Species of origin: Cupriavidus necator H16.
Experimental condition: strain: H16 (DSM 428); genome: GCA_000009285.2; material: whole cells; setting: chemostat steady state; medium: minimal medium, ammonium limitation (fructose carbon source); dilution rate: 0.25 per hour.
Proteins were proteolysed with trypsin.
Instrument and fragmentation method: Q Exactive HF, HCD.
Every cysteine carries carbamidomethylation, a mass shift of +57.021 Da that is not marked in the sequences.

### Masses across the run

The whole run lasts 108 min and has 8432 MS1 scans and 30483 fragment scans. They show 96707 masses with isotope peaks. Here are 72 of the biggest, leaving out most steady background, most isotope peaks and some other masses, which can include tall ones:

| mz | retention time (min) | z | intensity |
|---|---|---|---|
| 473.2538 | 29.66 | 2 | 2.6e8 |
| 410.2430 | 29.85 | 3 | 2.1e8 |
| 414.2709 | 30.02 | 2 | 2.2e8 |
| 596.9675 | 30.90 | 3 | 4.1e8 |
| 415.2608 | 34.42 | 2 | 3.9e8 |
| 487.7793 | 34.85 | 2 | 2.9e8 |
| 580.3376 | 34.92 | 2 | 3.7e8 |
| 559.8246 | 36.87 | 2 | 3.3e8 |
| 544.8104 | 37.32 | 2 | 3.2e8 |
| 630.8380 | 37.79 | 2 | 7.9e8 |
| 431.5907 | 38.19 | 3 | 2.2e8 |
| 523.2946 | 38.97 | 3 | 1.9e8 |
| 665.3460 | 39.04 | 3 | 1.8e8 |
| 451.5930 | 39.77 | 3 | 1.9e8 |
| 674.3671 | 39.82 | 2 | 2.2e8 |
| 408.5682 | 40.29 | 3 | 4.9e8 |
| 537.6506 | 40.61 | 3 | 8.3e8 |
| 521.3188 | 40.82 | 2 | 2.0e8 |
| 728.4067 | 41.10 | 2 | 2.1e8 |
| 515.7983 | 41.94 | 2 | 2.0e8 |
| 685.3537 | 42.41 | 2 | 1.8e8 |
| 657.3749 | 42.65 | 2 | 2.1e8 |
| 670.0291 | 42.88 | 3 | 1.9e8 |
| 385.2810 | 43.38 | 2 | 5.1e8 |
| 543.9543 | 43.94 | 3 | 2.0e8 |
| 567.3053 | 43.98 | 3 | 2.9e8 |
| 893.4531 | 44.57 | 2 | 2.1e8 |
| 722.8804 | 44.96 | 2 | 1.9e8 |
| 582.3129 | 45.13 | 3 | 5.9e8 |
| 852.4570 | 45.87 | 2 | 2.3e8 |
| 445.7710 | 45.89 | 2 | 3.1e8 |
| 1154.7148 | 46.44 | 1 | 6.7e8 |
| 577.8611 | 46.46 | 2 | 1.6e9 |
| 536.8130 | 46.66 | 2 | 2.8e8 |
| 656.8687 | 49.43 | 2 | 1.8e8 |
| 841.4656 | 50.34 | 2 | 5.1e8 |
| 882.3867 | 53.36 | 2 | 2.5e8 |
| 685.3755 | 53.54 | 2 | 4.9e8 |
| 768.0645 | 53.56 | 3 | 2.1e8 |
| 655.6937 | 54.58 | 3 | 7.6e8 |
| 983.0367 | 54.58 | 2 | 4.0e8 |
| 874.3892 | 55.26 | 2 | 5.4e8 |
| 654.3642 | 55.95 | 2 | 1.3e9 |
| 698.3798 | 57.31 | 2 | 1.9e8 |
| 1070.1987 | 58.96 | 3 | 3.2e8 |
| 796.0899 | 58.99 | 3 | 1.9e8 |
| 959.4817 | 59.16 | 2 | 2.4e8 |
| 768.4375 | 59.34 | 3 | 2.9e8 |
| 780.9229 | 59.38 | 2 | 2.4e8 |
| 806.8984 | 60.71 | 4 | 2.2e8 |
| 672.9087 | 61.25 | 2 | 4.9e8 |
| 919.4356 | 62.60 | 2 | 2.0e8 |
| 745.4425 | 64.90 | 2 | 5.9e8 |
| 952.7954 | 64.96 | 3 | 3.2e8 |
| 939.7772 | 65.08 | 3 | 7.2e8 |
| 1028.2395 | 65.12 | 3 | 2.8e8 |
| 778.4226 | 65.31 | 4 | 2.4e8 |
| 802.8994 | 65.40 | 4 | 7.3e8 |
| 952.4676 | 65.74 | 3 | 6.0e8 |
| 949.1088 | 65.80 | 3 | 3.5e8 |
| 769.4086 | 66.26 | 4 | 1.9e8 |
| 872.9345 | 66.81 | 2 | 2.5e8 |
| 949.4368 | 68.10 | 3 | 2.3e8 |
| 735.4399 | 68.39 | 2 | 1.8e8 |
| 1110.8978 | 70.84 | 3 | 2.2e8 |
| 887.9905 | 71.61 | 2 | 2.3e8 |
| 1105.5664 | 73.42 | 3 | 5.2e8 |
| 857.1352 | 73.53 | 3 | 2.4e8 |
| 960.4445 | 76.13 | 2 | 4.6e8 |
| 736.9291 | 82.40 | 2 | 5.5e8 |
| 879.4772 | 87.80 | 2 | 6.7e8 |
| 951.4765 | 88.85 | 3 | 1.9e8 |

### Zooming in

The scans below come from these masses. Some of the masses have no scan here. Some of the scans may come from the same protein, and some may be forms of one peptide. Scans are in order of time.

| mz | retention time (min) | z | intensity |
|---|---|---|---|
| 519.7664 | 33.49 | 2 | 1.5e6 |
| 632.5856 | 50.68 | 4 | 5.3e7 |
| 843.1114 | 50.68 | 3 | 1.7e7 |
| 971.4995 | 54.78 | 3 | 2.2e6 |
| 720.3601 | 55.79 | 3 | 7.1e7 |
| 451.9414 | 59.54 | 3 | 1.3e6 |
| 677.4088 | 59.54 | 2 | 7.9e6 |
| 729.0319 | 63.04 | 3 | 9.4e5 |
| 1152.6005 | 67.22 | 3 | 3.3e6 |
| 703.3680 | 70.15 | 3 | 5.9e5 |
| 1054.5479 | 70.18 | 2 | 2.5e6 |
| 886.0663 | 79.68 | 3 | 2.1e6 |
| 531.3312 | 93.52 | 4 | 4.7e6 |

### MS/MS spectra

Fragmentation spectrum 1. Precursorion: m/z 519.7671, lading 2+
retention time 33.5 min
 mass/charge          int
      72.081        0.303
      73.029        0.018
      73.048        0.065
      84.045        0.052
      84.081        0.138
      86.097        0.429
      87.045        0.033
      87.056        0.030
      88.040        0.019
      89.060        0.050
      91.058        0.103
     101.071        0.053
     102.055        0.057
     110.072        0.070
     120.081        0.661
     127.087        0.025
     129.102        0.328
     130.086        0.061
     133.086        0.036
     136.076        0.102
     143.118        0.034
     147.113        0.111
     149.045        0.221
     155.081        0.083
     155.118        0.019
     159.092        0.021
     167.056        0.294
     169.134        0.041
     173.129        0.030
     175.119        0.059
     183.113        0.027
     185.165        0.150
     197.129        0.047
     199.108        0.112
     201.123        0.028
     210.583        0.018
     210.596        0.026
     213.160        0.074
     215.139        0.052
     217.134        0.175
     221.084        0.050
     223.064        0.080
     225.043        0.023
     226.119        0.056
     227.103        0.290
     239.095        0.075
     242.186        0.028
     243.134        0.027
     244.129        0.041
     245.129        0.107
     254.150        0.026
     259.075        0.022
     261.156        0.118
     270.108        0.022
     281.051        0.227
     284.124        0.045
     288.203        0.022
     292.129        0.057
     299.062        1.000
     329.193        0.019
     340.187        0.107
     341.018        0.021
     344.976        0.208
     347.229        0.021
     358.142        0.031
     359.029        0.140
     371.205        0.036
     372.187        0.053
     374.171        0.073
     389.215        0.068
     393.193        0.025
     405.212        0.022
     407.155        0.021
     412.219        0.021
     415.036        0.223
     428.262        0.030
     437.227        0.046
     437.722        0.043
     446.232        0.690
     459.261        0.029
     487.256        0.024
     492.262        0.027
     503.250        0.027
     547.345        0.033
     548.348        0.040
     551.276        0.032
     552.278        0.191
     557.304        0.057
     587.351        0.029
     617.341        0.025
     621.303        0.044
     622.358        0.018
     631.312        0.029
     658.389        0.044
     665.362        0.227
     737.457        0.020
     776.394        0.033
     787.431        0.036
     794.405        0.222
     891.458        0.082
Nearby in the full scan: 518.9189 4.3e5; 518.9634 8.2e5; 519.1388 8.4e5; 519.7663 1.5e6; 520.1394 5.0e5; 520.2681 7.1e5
Peak labels: 147.11 y1; 261.16 y2; 389.22 y3; 552.28 y4; 665.36 y5; 794.41 y6; 891.46 y7; 446.23 y7++; 245.13 b2; 374.17 b3; 487.26 b4; 129.10 y1-H2O; 130.09 y1-NH3; 244.13 y2-NH3; 371.21 y3-H2O; 372.19 y3-NH3; 776.39 y6-H2O; 437.23 y7-H2O++; 437.72 y7-NH3++; 217.13 a2; 459.26 a4; 340.19 internal PEI; 405.21 internal IYQ; 503.25 internal PEIY; 631.31 internal PEIYQ; 84.05 immonium E-H2O; 84.08 immonium K-NH3; 86.10 immonium L/I; 87.06 immonium N; 101.07 immonium Q; 102.06 immonium E; 120.08 immonium F; 136.08 immonium Y
Top candidate: FPEIYQNK
ID confidence: firm, 99%

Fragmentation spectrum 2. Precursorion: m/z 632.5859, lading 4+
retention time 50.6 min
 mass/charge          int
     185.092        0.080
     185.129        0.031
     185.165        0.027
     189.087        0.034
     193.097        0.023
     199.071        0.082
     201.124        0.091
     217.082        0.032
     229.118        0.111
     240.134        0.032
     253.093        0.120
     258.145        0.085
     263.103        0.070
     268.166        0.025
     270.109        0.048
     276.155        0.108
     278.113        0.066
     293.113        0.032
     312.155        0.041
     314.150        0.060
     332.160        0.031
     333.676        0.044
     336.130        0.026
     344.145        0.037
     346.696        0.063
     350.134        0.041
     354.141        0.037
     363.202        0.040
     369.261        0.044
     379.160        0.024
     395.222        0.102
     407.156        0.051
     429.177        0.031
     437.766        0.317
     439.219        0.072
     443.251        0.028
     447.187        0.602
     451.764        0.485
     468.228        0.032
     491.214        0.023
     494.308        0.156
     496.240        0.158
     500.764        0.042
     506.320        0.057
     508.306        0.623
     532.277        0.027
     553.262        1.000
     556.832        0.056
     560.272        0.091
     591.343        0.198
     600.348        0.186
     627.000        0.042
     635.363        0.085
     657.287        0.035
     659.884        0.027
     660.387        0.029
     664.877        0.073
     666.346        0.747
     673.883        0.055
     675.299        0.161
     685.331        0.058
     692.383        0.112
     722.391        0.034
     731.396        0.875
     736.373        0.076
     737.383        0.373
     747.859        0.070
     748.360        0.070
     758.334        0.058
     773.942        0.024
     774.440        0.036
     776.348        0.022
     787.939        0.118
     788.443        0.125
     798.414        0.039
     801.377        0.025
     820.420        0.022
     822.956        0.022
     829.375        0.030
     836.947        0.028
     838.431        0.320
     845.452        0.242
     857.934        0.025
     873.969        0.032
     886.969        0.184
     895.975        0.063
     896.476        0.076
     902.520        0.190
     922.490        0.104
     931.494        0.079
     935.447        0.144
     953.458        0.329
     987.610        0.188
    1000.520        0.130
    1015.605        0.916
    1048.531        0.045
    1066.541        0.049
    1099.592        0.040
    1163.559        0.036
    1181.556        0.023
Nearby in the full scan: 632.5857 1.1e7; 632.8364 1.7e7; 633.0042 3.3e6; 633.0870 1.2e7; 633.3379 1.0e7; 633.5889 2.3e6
Peak labels: 276.16 y2; 439.22 y3; 496.24 y4; 553.26 y5; 666.35 y6; 333.68 y6++; 737.38 y7; 838.43 y8; 953.46 y9; 1066.54 y10; 369.26 b3; 506.32 b4; 635.36 b5; 692.38 b6; 346.70 b6++; 395.22 b7++; 902.52 b8; 451.76 b8++; 1015.61 b9; 508.31 b9++; 556.83 b10++; 600.35 b11++; 673.88 b12++; 731.40 b13++; 787.94 b14++; 845.45 b15++; 895.98 b16++; 931.49 b17++; 258.15 y2-H2O; 820.42 y8-H2O; 935.45 y9-H2O; 468.23 y9-H2O++; 1048.53 y10-H2O; 1163.56 y11-H2O; 747.86 y14-H2O++; 443.25 b8-NH3++; 591.34 b11-H2O++; 664.88 b12-H2O++; 722.39 b13-H2O++; 886.97 b16-H2O++; 922.49 b17-H2O++; 185.17 a2; 987.61 a9; 185.09 internal PS; 185.13 internal AL; 189.09 internal DT-CO; 199.07 internal DT-H2O; 201.12 internal DL-CO; 217.08 internal DT; 229.12 internal DL; 263.10 internal FD; 268.17 internal GPL; 278.11 internal GGY; 293.11 internal YE; 314.15 internal PSF-H2O; 332.16 internal PSF; 344.15 internal DLD; 350.13 internal SFD; 407.16 internal GGYE; 447.19 internal PSFD; 491.21 internal FDLD; 560.27 internal PSFDL; 675.30 internal PSFDLD; 748.36 y14-H2O++ isotope; 788.44 b14++ isotope; 896.48 b16++ isotope
Top candidate: LVRHEGPLLPSFDLDTALGGYEK
ID confidence: firm, 99%

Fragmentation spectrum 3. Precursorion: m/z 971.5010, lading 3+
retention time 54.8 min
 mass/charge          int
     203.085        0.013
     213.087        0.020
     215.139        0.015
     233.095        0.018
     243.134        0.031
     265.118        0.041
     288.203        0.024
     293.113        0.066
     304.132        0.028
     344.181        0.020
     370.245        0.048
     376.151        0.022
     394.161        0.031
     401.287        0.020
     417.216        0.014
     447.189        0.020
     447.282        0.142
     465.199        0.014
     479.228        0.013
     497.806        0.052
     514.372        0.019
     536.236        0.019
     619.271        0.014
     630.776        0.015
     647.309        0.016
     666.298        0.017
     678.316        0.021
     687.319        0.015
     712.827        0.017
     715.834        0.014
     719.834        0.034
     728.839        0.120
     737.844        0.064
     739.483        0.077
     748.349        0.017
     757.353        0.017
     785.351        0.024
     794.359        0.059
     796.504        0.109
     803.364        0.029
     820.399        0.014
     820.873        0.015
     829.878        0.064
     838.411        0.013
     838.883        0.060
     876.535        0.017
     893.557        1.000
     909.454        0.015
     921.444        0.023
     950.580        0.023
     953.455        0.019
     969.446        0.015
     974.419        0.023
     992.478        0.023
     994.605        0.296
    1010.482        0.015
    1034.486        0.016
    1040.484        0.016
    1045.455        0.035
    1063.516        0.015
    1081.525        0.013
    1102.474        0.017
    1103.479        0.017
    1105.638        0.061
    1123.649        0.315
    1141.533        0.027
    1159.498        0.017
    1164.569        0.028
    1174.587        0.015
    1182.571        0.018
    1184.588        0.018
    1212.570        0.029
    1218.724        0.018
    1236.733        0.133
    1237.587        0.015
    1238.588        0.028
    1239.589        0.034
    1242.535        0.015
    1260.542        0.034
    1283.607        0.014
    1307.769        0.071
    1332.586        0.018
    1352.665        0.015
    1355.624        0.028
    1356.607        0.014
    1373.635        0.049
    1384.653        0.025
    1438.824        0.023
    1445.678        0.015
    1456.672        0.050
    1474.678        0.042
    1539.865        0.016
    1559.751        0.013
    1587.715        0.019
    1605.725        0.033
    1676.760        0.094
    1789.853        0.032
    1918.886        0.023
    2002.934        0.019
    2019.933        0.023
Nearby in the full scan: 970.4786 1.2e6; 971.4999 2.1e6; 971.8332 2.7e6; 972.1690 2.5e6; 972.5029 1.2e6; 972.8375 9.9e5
Peak labels: 288.20 y2; 401.29 y3; 514.37 y4; 739.48 y7; 370.25 y7++; 796.50 y8; 893.56 y9; 447.28 y9++; 994.61 y10; 497.81 y10++; 1123.65 y11; 1236.73 y12; 1307.77 y13; 1539.87 y15; 293.11 b2; 394.16 b3; 465.20 b4; 536.24 b5; 974.42 b9; 1045.46 b10; 1102.47 b11; 1159.50 b12; 1260.54 b13; 630.78 b13++; 1373.64 b14; 687.32 b14++; 1474.68 b15; 737.84 b15++; 1605.73 b16; 803.36 b16++; 1676.76 b17; 838.88 b17++; 1789.85 b18; 1918.89 b19; 2019.93 b20; 876.54 y9-NH3; 1105.64 y11-H2O; 1218.72 y12-H2O; 376.15 b3-H2O; 447.19 b4-H2O; 619.27 b6-H2O; 1242.54 b13-H2O; 1355.62 b14-H2O; 678.32 b14-H2O++; 1456.67 b15-H2O; 728.84 b15-H2O++; 1587.72 b16-H2O; 794.36 b16-H2O++; 829.88 b17-H2O++; 265.12 a2; 203.09 internal MA; 215.14 internal TL; 233.10 internal TM; 243.13 internal IE; 304.13 internal TMA; 344.18 internal IET; 417.22 internal LTMA; 1103.48 b11 isotope
Top candidate: YETAATAEHAGGTLTMAIETPGPGALLLR
ID confidence: firm, 99%

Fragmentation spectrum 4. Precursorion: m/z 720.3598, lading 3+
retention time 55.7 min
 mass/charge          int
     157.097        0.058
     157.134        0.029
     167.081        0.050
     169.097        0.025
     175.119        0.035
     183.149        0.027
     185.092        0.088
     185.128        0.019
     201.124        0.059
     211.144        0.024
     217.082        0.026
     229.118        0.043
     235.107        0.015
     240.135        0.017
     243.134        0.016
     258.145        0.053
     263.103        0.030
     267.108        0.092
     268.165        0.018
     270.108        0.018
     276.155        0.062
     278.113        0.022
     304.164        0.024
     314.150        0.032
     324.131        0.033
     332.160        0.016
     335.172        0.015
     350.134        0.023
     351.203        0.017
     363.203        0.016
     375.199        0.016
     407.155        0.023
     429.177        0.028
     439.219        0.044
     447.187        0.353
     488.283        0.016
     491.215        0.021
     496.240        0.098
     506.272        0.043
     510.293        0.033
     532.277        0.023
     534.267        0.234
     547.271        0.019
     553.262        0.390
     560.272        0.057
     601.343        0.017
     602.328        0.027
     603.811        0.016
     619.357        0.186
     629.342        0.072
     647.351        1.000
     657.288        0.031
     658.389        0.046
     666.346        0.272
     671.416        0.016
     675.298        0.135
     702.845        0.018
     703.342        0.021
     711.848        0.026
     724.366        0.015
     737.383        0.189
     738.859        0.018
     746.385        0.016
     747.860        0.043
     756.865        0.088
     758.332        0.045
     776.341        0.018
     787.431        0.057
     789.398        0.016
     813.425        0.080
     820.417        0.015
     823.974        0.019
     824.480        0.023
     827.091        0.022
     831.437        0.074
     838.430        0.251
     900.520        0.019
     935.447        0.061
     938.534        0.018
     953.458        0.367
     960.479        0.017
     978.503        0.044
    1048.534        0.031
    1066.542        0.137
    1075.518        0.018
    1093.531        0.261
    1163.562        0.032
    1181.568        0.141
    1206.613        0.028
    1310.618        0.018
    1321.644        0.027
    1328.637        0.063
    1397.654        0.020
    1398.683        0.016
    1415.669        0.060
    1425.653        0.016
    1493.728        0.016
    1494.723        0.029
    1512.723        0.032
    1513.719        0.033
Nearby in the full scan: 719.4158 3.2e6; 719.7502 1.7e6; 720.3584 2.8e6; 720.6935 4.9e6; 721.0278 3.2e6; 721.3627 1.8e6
Relative to scan 2, this peptide measures about 368.26 Da lighter. Recurring here: that scan's y3, y4, y5, y6, y7, y8, y9 and y10. Shifted by that mass, divided by the ion's charge: scan 2's b5 to 267.11 (b2 here), b6 to 324.13 (b3 here), b8 to 534.27 (b5 here), b9 to 647.35 (b6 here), b13++ to 547.27 (b10++ here).
Peak labels: 276.16 y2; 439.22 y3; 496.24 y4; 553.26 y5; 666.35 y6; 737.38 y7; 838.43 y8; 953.46 y9; 1066.54 y10; 1181.57 y11; 1328.64 y12; 1415.67 y13; 1512.72 y14; 756.87 y14++; 267.11 b2; 324.13 b3; 534.27 b5; 647.35 b6; 831.44 b8; 978.50 b9; 1093.53 b10; 547.27 b10++; 1206.61 b11; 603.81 b11++; 1321.64 b12; 711.85 b13++; 1493.73 b14; 258.15 y2-H2O; 820.42 y8-H2O; 935.45 y9-H2O; 1048.53 y10-H2O; 1163.56 y11-H2O; 1310.62 y12-H2O; 1397.65 y13-H2O; 1494.72 y14-H2O; 747.86 y14-H2O++; 629.34 b6-H2O; 813.43 b8-H2O; 1075.52 b10-H2O; 702.85 b13-H2O++; 506.27 a5; 619.36 a6; 157.10 internal PS-CO; 157.13 internal AL-CO; 167.08 internal PS-H2O; 183.15 internal PL-CO; 185.09 internal PS; 185.13 internal AL; 201.12 internal DL-CO; 211.14 internal PL; 217.08 internal DT; 229.12 internal DL; 235.11 internal SF; 263.10 internal FD; 268.17 internal GPL; 278.11 internal GGY; 314.15 internal PSF-H2O; 332.16 internal PSF; 350.13 internal SFD; 407.16 internal GGYE; 447.19 internal PSFD; 491.22 internal FDLD; 560.27 internal PSFDL; 675.30 internal PSFDLD; 703.34 b13-H2O++ isotope; 1513.72 y14 isotope
Top candidate: HEGPLLPSFDLDTALGGYEK
ID confidence: firm, 99%

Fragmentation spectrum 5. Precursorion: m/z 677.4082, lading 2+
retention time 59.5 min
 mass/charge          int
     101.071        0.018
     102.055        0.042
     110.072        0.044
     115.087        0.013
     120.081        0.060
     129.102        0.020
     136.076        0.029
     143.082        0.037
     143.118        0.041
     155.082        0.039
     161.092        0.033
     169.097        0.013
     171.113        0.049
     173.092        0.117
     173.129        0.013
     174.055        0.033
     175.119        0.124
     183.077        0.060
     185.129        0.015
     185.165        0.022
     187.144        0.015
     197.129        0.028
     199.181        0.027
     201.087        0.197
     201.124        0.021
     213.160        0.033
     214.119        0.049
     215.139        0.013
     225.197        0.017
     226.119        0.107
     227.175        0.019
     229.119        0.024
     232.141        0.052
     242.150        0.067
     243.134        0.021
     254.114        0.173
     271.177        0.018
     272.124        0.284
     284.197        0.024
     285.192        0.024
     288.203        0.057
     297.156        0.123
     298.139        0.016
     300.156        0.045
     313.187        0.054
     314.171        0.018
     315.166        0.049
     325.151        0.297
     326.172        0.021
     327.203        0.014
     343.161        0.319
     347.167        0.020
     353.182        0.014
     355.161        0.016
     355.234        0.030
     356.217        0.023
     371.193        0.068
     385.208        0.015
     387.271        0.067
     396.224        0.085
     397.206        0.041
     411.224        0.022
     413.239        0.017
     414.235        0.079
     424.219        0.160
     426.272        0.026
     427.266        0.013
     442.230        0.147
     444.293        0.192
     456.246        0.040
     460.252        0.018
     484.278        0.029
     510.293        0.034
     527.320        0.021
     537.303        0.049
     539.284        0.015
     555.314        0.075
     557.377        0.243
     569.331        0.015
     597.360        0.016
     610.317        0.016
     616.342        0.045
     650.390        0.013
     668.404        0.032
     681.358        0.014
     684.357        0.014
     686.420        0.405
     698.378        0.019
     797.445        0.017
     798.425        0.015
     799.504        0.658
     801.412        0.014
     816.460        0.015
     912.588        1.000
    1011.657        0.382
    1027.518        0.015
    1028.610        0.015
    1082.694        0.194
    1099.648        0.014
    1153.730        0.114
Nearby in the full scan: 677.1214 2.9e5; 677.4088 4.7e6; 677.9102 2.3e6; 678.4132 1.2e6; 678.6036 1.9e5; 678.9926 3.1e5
Peak labels: 175.12 y1; 288.20 y2; 387.27 y3; 444.29 y4; 557.38 y5; 686.42 y6; 799.50 y7; 912.59 y8; 1011.66 y9; 1082.69 y10; 1153.73 y11; 201.09 b2; 272.12 b3; 343.16 b4; 442.23 b5; 555.31 b6; 668.40 b7; 797.45 b8; 271.18 y2-NH3; 427.27 y4-NH3; 183.08 b2-H2O; 254.11 b3-H2O; 325.15 b4-H2O; 424.22 b5-H2O; 537.30 b6-H2O; 650.39 b7-H2O; 102.06 a1; 173.09 a2; 315.17 a4; 414.24 a5; 527.32 a6; 115.09 internal AA-CO; 143.08 internal AA; 143.12 internal AV-CO; 171.11 internal AV; 185.17 internal VL-CO; 199.18 internal LL-CO; 213.16 internal VL; 214.12 internal AAA; 215.14 internal LE-CO; 227.18 internal LL; 242.15 internal AAV; 243.13 internal LE; 284.20 internal AVL; 300.16 internal EIG; 313.19 internal AAAV; 355.23 internal AAVL; 356.22 internal LLE; 413.24 internal LEIG
Top candidate: EAAAVLLEIGVIR
ID confidence: firm, 99%

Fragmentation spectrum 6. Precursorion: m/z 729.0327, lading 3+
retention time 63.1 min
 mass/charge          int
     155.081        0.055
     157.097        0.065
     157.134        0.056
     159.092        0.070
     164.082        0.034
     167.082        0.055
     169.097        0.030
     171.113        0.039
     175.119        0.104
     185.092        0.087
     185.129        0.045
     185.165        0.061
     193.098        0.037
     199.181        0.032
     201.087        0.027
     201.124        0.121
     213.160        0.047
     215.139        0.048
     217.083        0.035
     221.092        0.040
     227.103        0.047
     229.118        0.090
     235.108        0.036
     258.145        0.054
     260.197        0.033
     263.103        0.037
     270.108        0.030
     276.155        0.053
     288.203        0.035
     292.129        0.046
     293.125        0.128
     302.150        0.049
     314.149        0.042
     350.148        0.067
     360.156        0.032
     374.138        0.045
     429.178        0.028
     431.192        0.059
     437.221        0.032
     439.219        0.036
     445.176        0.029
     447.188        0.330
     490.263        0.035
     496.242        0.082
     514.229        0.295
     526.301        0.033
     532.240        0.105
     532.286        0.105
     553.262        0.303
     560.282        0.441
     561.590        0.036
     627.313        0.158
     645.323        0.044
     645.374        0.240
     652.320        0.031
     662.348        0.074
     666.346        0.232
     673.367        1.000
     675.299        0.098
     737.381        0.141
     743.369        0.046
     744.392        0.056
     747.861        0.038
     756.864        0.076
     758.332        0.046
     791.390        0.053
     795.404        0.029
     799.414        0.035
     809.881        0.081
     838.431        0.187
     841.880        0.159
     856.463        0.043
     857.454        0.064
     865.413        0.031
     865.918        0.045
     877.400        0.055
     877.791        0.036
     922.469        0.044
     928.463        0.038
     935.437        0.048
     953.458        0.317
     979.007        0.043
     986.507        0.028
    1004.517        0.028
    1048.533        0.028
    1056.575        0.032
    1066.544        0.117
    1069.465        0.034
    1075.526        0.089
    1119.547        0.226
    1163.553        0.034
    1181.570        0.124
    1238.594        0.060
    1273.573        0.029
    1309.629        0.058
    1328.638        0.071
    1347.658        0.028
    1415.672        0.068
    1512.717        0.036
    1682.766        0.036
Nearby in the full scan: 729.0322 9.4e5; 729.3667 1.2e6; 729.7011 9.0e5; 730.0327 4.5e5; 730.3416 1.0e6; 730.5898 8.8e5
Relative to scan 4, this peptide measures about 26.02 Da heavier. Recurring here: that scan's y8, y9, y10, y11, y12, y13, y14 and y14++. Moved by the same mass: that scan's b2 to 293.13, b3 to 350.15, b5 to 560.28, b6 to 673.37, b8 to 857.45.
Peak labels: 276.16 y2; 439.22 y3; 496.24 y4; 553.26 y5; 666.35 y6; 737.38 y7; 838.43 y8; 953.46 y9; 1066.54 y10; 1181.57 y11; 1328.64 y12; 1415.67 y13; 1512.72 y14; 756.86 y14++; 164.08 b1; 293.13 b2; 350.15 b3; 560.28 b5; 673.37 b6; 857.45 b8; 1004.52 b9; 1119.55 b10; 1347.66 b12; 258.15 y2-H2O; 1048.53 y10-H2O; 1163.55 y11-H2O; 747.86 y14-H2O++; 986.51 b9-H2O; 532.29 a5; 645.37 a6; 155.08 internal GP; 157.10 internal PS-CO; 157.13 internal AL-CO; 167.08 internal PS-H2O; 171.11 internal LG; 185.09 internal PS; 185.13 internal AL; 193.10 internal GY-CO; 201.12 internal DL-CO; 217.08 internal DT; 221.09 internal GY; 229.12 internal DL; 235.11 internal SF; 263.10 internal FD; 447.19 internal PSFD; 675.30 internal PSFDLD
Top candidate: [Delta:H(2)C(2)]-HEGPLLPSFDLDTALGGYEK
ID confidence: good, 85%

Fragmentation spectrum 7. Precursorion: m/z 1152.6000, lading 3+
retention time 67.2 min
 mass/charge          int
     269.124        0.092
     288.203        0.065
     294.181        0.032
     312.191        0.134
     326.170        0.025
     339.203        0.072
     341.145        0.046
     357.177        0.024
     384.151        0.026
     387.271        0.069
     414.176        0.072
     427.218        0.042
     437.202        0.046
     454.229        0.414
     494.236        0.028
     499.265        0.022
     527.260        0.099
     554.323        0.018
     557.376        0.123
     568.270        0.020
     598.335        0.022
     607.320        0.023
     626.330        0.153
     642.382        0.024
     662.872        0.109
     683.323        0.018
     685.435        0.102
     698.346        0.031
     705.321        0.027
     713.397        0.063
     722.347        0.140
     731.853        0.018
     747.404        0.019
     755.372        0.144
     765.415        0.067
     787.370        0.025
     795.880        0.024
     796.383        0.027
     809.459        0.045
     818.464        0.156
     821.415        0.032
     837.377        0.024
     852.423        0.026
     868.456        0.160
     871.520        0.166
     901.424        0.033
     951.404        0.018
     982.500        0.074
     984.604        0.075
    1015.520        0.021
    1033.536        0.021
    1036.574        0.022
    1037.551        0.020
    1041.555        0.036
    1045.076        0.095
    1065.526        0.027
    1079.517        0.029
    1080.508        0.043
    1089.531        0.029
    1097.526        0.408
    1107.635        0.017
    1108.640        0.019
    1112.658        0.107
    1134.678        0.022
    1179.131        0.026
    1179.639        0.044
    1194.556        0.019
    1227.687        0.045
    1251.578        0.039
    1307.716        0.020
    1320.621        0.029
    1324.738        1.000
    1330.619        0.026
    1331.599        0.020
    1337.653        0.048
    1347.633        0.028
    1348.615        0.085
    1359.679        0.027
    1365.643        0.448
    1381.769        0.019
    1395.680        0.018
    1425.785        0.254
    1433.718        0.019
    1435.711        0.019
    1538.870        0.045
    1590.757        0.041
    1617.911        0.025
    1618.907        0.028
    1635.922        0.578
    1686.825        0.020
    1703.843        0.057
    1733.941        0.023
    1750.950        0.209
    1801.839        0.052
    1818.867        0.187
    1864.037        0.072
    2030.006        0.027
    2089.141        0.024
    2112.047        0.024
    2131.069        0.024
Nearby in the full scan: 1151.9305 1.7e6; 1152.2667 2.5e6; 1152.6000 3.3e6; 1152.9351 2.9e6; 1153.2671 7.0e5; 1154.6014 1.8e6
Peak labels: 288.20 y2; 387.27 y3; 557.38 y5; 685.44 y6; 871.52 y7; 984.60 y8; 1112.66 y9; 1227.69 y10; 1324.74 y11; 662.87 y11++; 1425.79 y12; 713.40 y12++; 1538.87 y13; 1635.92 y14; 818.46 y14++; 1750.95 y15; 1864.04 y16; 2089.14 y18; 1045.08 y18++; 1179.13 y21++; 414.18 b3; 527.26 b4; 626.33 b5; 755.37 b6; 868.46 b7; 982.50 b8; 1097.53 b9; 1365.64 b12; 683.32 b12++; 731.85 b13++; 1590.76 b14; 795.88 b14++; 1703.84 b15; 852.42 b15++; 1818.87 b16; 1065.53 b19++; 1307.72 y11-NH3; 1617.91 y14-H2O; 1618.91 y14-NH3; 809.46 y14-H2O++; 1079.52 b9-H2O; 1080.51 b9-NH3; 1347.63 b12-H2O; 1348.62 b12-NH3; 787.37 b14-NH3++; 1686.83 b15-NH3; 1801.84 b16-NH3; 901.42 b16-NH3++; 2112.05 b19-H2O; 499.27 a4; 598.34 a5; 1337.65 a12; 269.12 internal PGN; 294.18 internal PLT-H2O; 312.19 internal PLT; 326.17 internal LDP; 339.20 internal PQL; 341.15 internal PDQ; 357.18 internal EIN; 384.15 internal NDPG; 427.22 internal DPLT; 454.23 internal PQLD; 494.24 internal PGNPQ; 607.32 internal PGNPQL; 796.38 b14++ isotope; 1179.64 y21++ isotope
Top candidate: FEHLVEINDPGNPQLDPLTPDQLWQGLVLR isolated at M+2
ID confidence: firm, 99%

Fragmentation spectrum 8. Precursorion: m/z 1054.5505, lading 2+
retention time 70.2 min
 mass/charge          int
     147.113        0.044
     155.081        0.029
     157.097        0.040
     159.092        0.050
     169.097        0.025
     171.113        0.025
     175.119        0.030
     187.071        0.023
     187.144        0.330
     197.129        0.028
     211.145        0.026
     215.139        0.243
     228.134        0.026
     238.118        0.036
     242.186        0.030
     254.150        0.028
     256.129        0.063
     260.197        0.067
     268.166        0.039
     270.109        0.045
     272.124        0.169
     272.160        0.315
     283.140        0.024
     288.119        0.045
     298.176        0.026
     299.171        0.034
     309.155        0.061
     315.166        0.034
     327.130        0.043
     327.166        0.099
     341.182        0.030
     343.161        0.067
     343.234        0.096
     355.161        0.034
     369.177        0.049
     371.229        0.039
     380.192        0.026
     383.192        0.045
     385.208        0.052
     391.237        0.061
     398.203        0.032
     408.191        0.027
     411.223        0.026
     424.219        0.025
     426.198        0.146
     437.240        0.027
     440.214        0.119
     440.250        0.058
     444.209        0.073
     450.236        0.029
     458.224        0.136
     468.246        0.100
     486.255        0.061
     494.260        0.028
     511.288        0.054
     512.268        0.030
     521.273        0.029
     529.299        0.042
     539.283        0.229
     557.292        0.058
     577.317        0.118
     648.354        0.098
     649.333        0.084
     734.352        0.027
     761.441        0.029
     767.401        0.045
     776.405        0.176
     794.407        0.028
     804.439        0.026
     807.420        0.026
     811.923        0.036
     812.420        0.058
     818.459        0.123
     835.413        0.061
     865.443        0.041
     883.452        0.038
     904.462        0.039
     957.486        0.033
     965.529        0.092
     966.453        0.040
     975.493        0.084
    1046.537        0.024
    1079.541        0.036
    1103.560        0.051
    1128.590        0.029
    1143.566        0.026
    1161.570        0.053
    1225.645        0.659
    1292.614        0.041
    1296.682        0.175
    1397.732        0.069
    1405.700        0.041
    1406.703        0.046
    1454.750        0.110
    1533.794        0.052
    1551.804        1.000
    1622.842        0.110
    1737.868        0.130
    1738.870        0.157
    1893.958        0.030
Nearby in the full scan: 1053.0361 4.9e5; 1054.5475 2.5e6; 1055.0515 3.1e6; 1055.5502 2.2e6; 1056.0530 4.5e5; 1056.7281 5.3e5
Peak labels: 147.11 y1; 260.20 y2; 391.24 y3; 577.32 y4; 648.35 y5; 761.44 y6; 818.46 y7; 965.53 y8; 1128.59 y9; 1225.65 y10; 1296.68 y11; 1397.73 y12; 1454.75 y13; 1551.80 y14; 776.41 y14++; 1622.84 y15; 811.92 y15++; 1737.87 y16; 1893.96 y18; 215.14 b2; 272.16 b3; 371.23 b4; 486.26 b5; 557.29 b6; 812.42 b9; 883.45 b10; 1143.57 b12; 242.19 y2-H2O; 1533.79 y14-H2O; 767.40 y14-H2O++; 197.13 b2-H2O; 254.15 b3-H2O; 468.25 b5-H2O; 539.28 b6-H2O; 794.41 b9-H2O; 865.44 b10-H2O; 187.14 a2; 343.23 a4; 529.30 a6; 155.08 internal PG; 157.10 internal GV; 169.10 internal AP; 171.11 internal IG; 187.07 internal DA; 238.12 internal PGT-H2O; 256.13 internal PGT; 272.12 internal GVD; 327.17 internal APGT; 343.16 internal GVDA; 383.19 internal VDAP; 385.21 internal IGVD; 408.19 internal PYF; 424.22 internal PGTAP; 649.33 internal PYFGLA; 159.09 immonium W; 1738.87 y16 isotope
Top candidate: TIGVDAPGTAPYFGLAWMLK
ID confidence: firm, 99%

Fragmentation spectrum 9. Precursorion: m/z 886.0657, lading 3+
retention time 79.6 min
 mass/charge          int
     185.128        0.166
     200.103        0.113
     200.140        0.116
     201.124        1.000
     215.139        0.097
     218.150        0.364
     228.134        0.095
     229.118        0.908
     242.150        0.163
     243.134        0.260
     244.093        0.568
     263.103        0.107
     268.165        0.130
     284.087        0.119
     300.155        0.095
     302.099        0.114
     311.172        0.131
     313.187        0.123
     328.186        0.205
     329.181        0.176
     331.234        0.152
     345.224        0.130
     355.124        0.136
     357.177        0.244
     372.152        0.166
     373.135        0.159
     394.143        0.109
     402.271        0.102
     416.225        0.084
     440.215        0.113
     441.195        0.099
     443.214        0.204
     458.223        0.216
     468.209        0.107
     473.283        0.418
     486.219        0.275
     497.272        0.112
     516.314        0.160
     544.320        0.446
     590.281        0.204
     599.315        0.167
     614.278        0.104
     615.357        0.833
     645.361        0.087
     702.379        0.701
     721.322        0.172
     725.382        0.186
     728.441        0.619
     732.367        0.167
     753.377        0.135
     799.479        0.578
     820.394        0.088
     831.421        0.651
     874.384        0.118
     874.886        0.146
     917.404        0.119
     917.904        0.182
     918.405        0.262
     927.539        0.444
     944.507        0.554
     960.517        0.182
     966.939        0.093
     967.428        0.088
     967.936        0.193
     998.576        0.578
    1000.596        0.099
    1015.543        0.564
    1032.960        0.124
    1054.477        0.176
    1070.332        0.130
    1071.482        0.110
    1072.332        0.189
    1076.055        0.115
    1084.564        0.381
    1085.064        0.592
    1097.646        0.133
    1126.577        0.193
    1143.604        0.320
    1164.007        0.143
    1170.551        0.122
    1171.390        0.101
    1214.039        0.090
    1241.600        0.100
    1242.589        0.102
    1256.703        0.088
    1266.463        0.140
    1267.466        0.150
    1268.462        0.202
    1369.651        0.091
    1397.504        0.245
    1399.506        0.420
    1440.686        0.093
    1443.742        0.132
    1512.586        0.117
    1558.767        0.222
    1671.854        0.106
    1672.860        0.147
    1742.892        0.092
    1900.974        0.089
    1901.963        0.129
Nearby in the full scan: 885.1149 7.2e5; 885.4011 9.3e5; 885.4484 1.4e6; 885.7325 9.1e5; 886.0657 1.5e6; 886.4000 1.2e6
Peak labels: -
Top candidate: none found

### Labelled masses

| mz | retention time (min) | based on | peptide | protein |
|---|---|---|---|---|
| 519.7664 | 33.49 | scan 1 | FPEIYQNK | hoxF |
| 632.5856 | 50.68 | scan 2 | LVRHEGPLLPSFDLDTALGGYEK | hoxF |
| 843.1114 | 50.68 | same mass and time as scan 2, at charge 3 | LVRHEGPLLPSFDLDTALGGYEK | hoxF |
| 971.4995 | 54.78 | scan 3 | YETAATAEHAGGTLTMAIETPGPGALLLR | DUF1857 family protein (Q0K9V1) |
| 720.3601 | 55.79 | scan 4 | HEGPLLPSFDLDTALGGYEK | hoxF |
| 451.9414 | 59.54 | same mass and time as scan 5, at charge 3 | EAAAVLLEIGVIR | ABC transporter permease (Q0K7C4) |
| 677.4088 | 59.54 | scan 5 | EAAAVLLEIGVIR | ABC transporter permease (Q0K7C4) |
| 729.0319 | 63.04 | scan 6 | [Delta:H(2)C(2)]-HEGPLLPSFDLDTALGGYEK | hoxF |
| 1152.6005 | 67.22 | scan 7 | FEHLVEINDPGNPQLDPLTPDQLWQGLVLR isolated at M+2 | DUF1857 family protein (Q0K9V1) |
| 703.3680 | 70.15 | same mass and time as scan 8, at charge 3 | TIGVDAPGTAPYFGLAWMLK | ABC transporter permease (Q0K7C4) |
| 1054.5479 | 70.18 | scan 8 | TIGVDAPGTAPYFGLAWMLK | ABC transporter permease (Q0K7C4) |
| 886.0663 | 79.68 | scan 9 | no label | - |
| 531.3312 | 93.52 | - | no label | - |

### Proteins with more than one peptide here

- Scans 1, 2, 4 and 6: 3 peptides of NAD-reducing hydrogenase HoxS subunit alpha (hoxF, P22317). These scans cover residues 562-592 of its 602 residues.
- Scans 3 and 7: 2 peptides of DUF1857 family protein (H16_A2121, Q0K9V1). These scans cover residues 5-34 and 83-111 of its 158 residues.
- Scans 5 and 8: 2 peptides of ABC transporter permease (H16_A3022, Q0K7C4). These scans cover residues 133-152 and 295-307 of its 322 residues.